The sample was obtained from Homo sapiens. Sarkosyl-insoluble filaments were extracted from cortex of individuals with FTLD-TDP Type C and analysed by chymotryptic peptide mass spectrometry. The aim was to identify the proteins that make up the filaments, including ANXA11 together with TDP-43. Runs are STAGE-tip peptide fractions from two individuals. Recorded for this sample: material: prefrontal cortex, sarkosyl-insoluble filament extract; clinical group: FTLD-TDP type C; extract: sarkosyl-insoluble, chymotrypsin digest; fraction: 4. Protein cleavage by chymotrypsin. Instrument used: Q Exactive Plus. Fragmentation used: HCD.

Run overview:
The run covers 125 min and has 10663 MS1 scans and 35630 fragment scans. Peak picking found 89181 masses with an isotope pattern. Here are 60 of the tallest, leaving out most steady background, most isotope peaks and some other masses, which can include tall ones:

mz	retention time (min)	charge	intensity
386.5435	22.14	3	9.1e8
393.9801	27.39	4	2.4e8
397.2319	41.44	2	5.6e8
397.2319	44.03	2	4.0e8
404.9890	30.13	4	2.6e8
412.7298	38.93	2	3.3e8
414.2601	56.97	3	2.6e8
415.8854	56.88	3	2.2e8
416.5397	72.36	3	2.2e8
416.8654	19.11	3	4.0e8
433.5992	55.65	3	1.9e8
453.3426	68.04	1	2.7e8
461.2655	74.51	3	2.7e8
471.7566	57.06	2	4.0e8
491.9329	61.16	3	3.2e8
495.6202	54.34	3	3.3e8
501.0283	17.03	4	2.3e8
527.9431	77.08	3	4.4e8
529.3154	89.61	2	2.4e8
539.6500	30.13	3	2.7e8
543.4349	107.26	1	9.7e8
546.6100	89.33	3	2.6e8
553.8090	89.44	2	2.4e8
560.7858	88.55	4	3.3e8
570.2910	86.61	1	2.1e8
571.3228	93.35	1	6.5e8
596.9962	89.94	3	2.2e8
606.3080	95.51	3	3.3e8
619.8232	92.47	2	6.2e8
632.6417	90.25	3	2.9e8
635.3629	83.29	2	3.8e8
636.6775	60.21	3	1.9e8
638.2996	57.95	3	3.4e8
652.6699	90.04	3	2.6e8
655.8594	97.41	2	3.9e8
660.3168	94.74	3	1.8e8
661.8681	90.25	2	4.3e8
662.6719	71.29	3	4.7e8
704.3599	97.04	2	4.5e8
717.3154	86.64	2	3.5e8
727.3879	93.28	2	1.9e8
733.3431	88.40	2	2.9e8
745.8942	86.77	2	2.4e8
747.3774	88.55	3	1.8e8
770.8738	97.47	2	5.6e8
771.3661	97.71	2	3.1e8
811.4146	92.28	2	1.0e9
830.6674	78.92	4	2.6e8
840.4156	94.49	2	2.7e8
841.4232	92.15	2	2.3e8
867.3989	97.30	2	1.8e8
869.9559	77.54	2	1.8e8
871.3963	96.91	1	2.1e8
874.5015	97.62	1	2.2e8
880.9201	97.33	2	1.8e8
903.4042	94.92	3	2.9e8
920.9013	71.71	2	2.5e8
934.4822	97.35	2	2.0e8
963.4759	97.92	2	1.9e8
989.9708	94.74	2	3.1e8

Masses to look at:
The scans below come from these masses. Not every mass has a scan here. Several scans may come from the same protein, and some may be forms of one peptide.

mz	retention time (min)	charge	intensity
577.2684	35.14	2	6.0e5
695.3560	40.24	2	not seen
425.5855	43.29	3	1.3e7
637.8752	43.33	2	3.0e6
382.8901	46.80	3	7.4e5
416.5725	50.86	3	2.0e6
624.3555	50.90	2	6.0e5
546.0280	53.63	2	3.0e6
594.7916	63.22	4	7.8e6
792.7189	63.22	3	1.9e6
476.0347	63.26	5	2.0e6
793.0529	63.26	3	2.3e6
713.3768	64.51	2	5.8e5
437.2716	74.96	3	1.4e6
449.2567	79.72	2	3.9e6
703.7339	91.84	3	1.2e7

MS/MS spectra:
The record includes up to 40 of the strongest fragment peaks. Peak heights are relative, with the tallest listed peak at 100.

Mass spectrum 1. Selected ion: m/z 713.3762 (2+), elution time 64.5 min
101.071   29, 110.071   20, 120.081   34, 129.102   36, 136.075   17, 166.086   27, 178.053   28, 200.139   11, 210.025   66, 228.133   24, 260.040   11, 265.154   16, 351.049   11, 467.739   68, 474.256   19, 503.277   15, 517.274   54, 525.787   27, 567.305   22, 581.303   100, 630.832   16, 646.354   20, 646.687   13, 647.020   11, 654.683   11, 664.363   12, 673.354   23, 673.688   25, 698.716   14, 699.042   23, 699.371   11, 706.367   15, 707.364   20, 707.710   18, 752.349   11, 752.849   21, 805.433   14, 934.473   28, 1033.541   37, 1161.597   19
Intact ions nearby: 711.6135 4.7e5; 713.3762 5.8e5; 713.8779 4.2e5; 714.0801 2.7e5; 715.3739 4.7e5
Peak annotations:
mz,ion
166.086,y1 +F
265.154,y2 +V
706.367,b6
805.433,b7 +V
934.473,b8 +E
467.739,b8^2
1033.541,b9 +V
517.274,b9^2
1161.597,b10 +Q
581.303,b10^2
630.832,b11^2 +V
200.139,internal VQ-CO
228.133,internal VQ
101.071,Imm-Q
110.071,Imm-H
120.081,Imm-F
Possible peptides:
1. VDTPRHVEVQVF: 0.99

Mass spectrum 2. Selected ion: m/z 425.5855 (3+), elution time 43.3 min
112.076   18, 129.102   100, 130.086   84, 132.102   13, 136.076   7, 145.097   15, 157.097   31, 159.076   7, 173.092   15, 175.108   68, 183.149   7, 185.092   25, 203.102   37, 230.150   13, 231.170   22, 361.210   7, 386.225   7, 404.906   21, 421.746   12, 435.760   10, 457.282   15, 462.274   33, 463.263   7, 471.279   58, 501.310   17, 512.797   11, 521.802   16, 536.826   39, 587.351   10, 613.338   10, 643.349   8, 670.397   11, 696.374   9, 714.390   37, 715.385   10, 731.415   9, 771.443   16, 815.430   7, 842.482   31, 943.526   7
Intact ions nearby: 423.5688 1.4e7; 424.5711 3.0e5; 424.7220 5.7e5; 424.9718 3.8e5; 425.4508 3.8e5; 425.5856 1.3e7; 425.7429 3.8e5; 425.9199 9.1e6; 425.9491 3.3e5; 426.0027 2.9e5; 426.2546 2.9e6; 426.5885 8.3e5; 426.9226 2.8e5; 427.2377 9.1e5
Peak annotations:
mz,ion
132.102,y1 +L
231.170,y2 +V
501.310,y9^2
536.826,y10^2 +A
587.351,y11^2 +T
203.102,b2 +TT
815.430,b8
185.092,b2-H2O
175.108,a2
Possible peptides:
1. TTATGRNITKVL: 0.99

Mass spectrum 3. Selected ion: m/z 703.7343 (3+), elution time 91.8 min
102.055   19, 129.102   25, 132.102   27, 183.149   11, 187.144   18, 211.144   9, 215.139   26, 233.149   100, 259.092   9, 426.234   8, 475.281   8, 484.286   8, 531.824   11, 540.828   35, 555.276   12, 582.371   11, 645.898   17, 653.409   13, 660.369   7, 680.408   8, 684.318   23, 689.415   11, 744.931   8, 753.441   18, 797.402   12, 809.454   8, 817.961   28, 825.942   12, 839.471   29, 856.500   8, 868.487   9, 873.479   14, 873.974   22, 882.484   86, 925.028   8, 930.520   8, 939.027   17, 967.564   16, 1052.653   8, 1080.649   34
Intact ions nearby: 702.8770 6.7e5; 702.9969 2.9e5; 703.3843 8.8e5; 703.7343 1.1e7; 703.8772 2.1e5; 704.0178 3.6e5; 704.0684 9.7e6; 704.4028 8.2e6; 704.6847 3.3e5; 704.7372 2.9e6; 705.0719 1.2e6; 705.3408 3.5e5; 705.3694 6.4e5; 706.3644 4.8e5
Peak annotations:
mz,ion
132.102,y1 +L
233.149,y2 +T
582.371,b5
653.409,b6 +A
839.471,b8 +GE
967.564,b9 +K
484.286,b9^2
1080.649,b10 +I
540.828,b10^2
645.898,b12^2 +PL
689.415,b13^2 +S
753.441,b14^2 +Q
817.961,b15^2 +E
882.484,b16^2 +E
939.027,b17^2 +I
215.139,y2-H2O
531.824,b10-H2O^2
680.408,b13-H2O^2
744.931,b14-NH3^2
809.454,b15-NH3^2
873.479,b16-H2O^2
873.974,b16-NH3^2
930.520,b17-NH3^2
1052.653,a10
183.149,internal IP-CO
211.144,internal IP
259.092,internal EE
426.234,internal PLSQ
555.276,internal PLSQE
684.318,internal PLSQEE
102.055,Imm-E
Possible peptides:
1. QLRIAAGEKIPLSQEEITL: 0.99

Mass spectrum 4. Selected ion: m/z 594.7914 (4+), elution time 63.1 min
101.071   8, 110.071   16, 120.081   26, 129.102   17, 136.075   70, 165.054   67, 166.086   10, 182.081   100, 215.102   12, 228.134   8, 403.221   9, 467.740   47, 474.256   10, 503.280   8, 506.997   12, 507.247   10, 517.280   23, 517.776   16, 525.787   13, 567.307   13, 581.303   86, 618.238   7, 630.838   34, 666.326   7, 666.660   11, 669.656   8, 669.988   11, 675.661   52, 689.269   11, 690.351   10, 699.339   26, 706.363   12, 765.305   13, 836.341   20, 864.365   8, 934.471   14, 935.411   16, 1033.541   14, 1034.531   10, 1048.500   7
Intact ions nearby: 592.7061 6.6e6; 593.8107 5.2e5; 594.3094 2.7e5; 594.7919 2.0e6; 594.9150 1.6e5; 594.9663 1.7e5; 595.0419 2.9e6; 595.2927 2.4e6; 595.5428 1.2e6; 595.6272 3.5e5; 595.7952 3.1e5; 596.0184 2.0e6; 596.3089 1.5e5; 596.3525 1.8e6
Against scan 1, this peptide measures about 950.40 Da heavier. The peaks in common include that scan's b6, b8, b8^2, b9, b10^2 and b11^2.
Peak annotations:
mz,ion
182.081,y1 +Y
215.102,b2 +VD
706.363,b6
403.221,b7^2 +V
934.471,b8 +E
467.740,b8^2
1033.541,b9 +V
581.303,b10^2 +Q
630.838,b11^2 +V
675.661,b18^3
1048.500,b19^2 +A
699.339,b19^3
228.134,internal VQ
101.071,Imm-Q
110.071,Imm-H
120.081,Imm-F
136.075,Imm-Y
Possible peptides:
1. VDTPRHVEVQVFGDHHGNAVY: 0.99

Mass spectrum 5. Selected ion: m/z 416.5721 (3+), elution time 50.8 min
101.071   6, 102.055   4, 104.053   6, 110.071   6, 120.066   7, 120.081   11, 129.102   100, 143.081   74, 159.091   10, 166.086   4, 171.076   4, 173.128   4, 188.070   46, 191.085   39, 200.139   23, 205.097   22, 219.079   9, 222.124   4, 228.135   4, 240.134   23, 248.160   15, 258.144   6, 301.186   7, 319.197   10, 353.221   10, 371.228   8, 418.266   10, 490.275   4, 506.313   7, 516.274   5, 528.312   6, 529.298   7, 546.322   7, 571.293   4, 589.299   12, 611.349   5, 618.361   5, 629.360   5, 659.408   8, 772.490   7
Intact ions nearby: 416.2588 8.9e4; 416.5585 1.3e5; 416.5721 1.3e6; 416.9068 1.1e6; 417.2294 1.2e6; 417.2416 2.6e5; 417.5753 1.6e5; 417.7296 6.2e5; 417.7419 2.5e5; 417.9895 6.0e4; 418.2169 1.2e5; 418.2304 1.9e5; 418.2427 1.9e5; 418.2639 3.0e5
Peak annotations:
mz,ion
120.066,y1 +T
248.160,y2 +K
319.197,y3 +A
418.266,y4 +V
546.322,y5 +Q
659.408,y6 +I
772.490,y7 +I
219.079,b2 +SM
589.299,b5 +EKI
102.055,y1-H2O
301.186,y3-H2O
528.312,y5-H2O
529.298,y5-NH3
506.313,y9-H2O^2
571.293,b5-H2O
191.085,a2
371.228,internal EKI
101.071,Imm-Q
104.053,Imm-M
Possible peptides:
1. SMEKIIQVAKT: 0.99

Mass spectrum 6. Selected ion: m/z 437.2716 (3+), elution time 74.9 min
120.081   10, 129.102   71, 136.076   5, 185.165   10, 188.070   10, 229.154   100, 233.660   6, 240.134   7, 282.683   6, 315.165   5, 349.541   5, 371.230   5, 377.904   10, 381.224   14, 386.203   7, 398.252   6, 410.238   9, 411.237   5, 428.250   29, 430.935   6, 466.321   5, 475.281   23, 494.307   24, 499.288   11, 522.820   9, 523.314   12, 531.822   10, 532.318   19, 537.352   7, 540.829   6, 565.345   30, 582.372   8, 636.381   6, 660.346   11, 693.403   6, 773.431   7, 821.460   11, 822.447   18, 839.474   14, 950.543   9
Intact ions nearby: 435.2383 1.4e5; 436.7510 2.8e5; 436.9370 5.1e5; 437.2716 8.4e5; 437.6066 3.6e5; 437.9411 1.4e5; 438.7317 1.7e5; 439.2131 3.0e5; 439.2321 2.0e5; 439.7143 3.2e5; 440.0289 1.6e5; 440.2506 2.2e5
Peak annotations:
mz,ion
229.154,y2 +PL
398.252,b3 +QLR
582.372,b5 +IA
839.474,b8 +AGE
540.829,b10^2 +KI
381.224,b3-NH3
494.307,b4-NH3
565.345,b5-NH3
282.683,b5-H2O^2
636.381,b6-NH3
693.403,b7-NH3
821.460,b8-H2O
822.447,b8-NH3
411.237,b8-H2O^2
950.543,b9-NH3
475.281,b9-H2O^2
531.822,b10-H2O^2
532.318,b10-NH3^2
430.935,p-H2O^3
315.165,internal GEK
371.230,internal EKI
386.203,internal AGEK
428.250,internal GEKI
Possible peptides:
1. QLRIAAGEKIPL picked at isotope +1: 0.90

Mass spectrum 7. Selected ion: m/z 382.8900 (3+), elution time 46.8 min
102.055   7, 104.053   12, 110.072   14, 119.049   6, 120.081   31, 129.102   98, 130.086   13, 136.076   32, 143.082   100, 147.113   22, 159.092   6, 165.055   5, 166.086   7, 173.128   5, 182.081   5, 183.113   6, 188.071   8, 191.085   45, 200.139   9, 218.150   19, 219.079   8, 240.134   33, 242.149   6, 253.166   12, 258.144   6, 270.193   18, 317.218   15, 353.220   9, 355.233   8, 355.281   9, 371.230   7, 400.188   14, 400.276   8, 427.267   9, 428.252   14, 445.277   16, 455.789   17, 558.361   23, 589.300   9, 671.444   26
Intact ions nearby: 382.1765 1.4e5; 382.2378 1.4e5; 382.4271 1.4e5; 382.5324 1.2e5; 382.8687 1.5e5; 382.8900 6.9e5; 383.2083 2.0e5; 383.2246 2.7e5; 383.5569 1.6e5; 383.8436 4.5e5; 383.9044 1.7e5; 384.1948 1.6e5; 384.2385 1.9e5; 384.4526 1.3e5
Against scan 5, the neutral mass is about 101.05 Da lighter. Recurring here: that scan's b2 and b5. Shifted by that mass: scan 5's y2 to 147.113 (y1 here), y3 to 218.150 (y2 here), y4 to 317.218 (y3 here), y5 to 445.277 (y4 here), y6 to 558.361 (y5 here).
Peak annotations:
mz,ion
147.113,y1 +K
218.150,y2 +A
317.218,y3 +V
445.277,y4 +Q
558.361,y5 +I
671.444,y6 +I
400.276,y7^2 +K
219.079,b2 +SM
589.300,b5 +EKI
129.102,y1-H2O
130.086,y1-NH3
200.139,y2-H2O
427.267,y4-H2O
428.252,y4-NH3
455.789,y8-H2O^2
191.085,a2
353.220,internal EKI-H2O
355.233,internal IIQ
371.230,internal EKI
102.055,Imm-E
104.053,Imm-M
Possible peptides:
1. SMEKIIQVAK: 0.99

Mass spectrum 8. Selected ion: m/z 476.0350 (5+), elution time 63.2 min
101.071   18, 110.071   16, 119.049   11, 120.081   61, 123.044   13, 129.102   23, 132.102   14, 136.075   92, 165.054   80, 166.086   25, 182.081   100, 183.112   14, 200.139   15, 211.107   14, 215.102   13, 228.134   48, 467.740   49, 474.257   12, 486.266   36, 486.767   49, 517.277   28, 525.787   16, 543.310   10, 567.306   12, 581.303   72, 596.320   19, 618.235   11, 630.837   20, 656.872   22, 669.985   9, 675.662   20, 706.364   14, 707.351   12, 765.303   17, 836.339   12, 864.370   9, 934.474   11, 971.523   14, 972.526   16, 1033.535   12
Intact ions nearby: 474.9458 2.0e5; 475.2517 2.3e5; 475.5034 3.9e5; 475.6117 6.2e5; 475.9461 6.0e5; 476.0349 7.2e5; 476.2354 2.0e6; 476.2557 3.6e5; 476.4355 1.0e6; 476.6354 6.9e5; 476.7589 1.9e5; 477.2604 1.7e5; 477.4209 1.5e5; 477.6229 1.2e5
Same neutral mass as scan 4, at another charge and at about the same time. Recurring here: scan 4's b6, b8, b8^2, b9, b10^2, b11^2, b18^3 and y1.
Peak annotations:
mz,ion
182.081,y1 +Y
215.102,b2 +VD
706.364,b6
934.474,b8 +VE
467.740,b8^2
1033.535,b9 +V
517.277,b9^2
581.303,b10^2 +Q
630.837,b11^2 +V
675.662,b18^3
200.139,internal VQ-CO
228.134,internal VQ
101.071,Imm-Q
110.071,Imm-H
120.081,Imm-F
136.075,Imm-Y
Possible peptides:
1. VDTPRHVEVQVFGDHHGNAVY: 0.90

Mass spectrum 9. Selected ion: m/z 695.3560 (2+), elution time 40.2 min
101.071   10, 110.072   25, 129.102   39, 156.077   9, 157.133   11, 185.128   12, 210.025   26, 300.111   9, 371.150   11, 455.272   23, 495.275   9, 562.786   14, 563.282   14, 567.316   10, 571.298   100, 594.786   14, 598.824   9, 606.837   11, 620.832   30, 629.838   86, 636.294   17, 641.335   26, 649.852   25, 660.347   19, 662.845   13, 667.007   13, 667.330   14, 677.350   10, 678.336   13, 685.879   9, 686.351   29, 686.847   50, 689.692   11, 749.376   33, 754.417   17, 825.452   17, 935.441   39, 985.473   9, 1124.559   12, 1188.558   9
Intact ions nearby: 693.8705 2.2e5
Peak annotations:
mz,ion
636.294,y5
749.376,y6 +I
935.441,y8 +GE
185.128,b2 +IA
455.272,b4 +NR
641.335,b6 +GE
754.417,b7 +I
825.452,b8 +A
985.473,b9 +C[Carbamidomethyl]
571.298,b10^2 +R
620.832,b11^2 +V
1188.558,y10-NH3
594.786,y10-NH3^2
1124.559,b10-NH3
562.786,b10-NH3^2
157.133,a2
686.351,p-H2O^2
686.847,p-NH3^2
563.282,b10-NH3^2 M+1
Possible peptides:
1. IANRGEIAC[Carbamidomethyl]RVM: 0.99

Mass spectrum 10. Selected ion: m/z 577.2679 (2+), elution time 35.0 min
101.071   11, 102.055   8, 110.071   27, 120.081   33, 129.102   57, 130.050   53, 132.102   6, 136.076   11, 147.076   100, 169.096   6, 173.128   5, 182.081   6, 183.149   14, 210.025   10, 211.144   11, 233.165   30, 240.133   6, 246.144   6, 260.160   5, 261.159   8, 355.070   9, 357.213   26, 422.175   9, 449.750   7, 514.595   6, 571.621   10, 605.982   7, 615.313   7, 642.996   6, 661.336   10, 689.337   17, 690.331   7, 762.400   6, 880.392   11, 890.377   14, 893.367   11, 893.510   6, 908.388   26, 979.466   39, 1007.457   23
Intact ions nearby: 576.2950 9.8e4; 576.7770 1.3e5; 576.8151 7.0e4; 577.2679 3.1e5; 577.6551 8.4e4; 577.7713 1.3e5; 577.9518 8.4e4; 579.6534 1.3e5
Peak annotations:
mz,ion
147.076,y1 +Q
246.144,y2 +V
893.367,y7
261.159,b2 +LF
661.336,b5 +ERD
908.388,b7 +C[Carbamidomethyl]S
1007.457,b8 +V
130.050,y1-NH3
890.377,b7-H2O
233.165,a2
880.392,a7
979.466,a8
101.071,Imm-Q
102.055,Imm-E
120.081,Imm-F
Possible peptides:
1. LFERDC[Carbamidomethyl]SVQ: 0.99

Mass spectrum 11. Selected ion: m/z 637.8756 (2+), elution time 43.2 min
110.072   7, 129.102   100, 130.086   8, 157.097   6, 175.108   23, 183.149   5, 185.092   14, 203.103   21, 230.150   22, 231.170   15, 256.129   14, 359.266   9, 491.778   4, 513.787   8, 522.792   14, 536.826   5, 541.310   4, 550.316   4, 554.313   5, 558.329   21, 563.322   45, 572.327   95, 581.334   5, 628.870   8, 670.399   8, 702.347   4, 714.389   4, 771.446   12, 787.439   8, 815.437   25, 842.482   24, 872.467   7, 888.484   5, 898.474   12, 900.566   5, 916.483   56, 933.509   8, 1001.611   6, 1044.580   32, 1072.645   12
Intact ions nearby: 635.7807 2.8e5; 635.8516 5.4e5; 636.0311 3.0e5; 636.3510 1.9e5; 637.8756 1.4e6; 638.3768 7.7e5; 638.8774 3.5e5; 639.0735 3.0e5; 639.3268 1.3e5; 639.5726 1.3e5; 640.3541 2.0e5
Same neutral mass as scan 2, in a different charge state and at about the same time. The peaks in common include that scan's b2, b8, y2 and y10^2.
Peak annotations:
mz,ion
231.170,y2 +VL
359.266,y3 +K
900.566,y8
1001.611,y9 +T
1072.645,y10 +A
536.826,y10^2
203.103,b2 +TT
702.347,b7
815.437,b8 +I
916.483,b9 +T
1044.580,b10 +K
522.792,b10^2
572.327,b11^2 +V
185.092,b2-H2O
256.129,b3-H2O
898.474,b9-H2O
513.787,b10-H2O^2
563.322,b11-H2O^2
175.108,a2
787.439,a8
888.484,a9
628.870,p-H2O^2
230.150,internal TK
Possible peptides:
1. TTATGRNITKVL: 0.99

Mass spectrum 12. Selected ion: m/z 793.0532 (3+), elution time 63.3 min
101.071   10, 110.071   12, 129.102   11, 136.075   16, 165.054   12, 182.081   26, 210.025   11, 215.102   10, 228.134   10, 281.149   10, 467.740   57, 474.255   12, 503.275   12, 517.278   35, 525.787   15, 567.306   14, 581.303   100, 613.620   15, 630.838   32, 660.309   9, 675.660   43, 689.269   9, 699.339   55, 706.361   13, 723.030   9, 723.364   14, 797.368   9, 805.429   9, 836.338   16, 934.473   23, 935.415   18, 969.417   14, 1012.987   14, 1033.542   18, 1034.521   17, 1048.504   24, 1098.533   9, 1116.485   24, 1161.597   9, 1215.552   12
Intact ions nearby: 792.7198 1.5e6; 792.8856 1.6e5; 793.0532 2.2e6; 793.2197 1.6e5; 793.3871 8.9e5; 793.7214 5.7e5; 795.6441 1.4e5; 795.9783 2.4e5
Peak annotations:
mz,ion
182.081,y1 +Y
281.149,y2 +V
660.309,y6
797.368,y7 +H
969.417,y9 +GD
1116.485,y10 +F
1215.552,y11 +V
215.102,b2 +VD
706.361,b6
805.429,b7 +V
934.473,b8 +E
467.740,b8^2
1033.542,b9 +V
517.278,b9^2
1161.597,b10 +Q
581.303,b10^2
630.838,b11^2 +V
1012.987,b18^2
1048.504,b19^2 +A
228.134,internal VQ
101.071,Imm-Q
110.071,Imm-H
136.075,Imm-Y
Possible peptides:
1. VDTPRHVEVQVFGDHHGNAVY picked at isotope +1: 0.99

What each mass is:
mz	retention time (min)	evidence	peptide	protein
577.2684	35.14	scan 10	LFERDC[Carbamidomethyl]SVQ	MCCC1
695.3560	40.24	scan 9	IANRGEIAC[Carbamidomethyl]RVM	MCCC1
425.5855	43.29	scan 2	TTATGRNITKVL	MCCC1
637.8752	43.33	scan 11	TTATGRNITKVL	MCCC1
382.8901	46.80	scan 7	SMEKIIQVAK	MCCC1
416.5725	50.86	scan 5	SMEKIIQVAKT	MCCC1
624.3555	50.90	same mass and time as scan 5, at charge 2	SMEKIIQVAKT	MCCC1
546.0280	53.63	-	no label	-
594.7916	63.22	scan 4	VDTPRHVEVQVFGDHHGNAVY	MCCC1
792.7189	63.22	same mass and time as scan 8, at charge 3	VDTPRHVEVQVFGDHHGNAVY	MCCC1
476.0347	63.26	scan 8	VDTPRHVEVQVFGDHHGNAVY	MCCC1
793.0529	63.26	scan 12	VDTPRHVEVQVFGDHHGNAVY picked at isotope +1	MCCC1
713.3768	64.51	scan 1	VDTPRHVEVQVF	MCCC1
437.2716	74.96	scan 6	QLRIAAGEKIPL picked at isotope +1	MCCC1
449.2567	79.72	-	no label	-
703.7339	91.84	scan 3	QLRIAAGEKIPLSQEEITL	MCCC1

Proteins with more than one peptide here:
- Scans 1, 2, 3, 4, 5, 6, 7, 8, 9, 10, 11 and 12: 9 peptides of Methylcrotonoyl-CoA carboxylase subunit alpha, mitochondrial (MCCC1, Q96RQ3). These scans cover residues 42-65, 109-119, 250-279 and 359-377 of its 725 residues.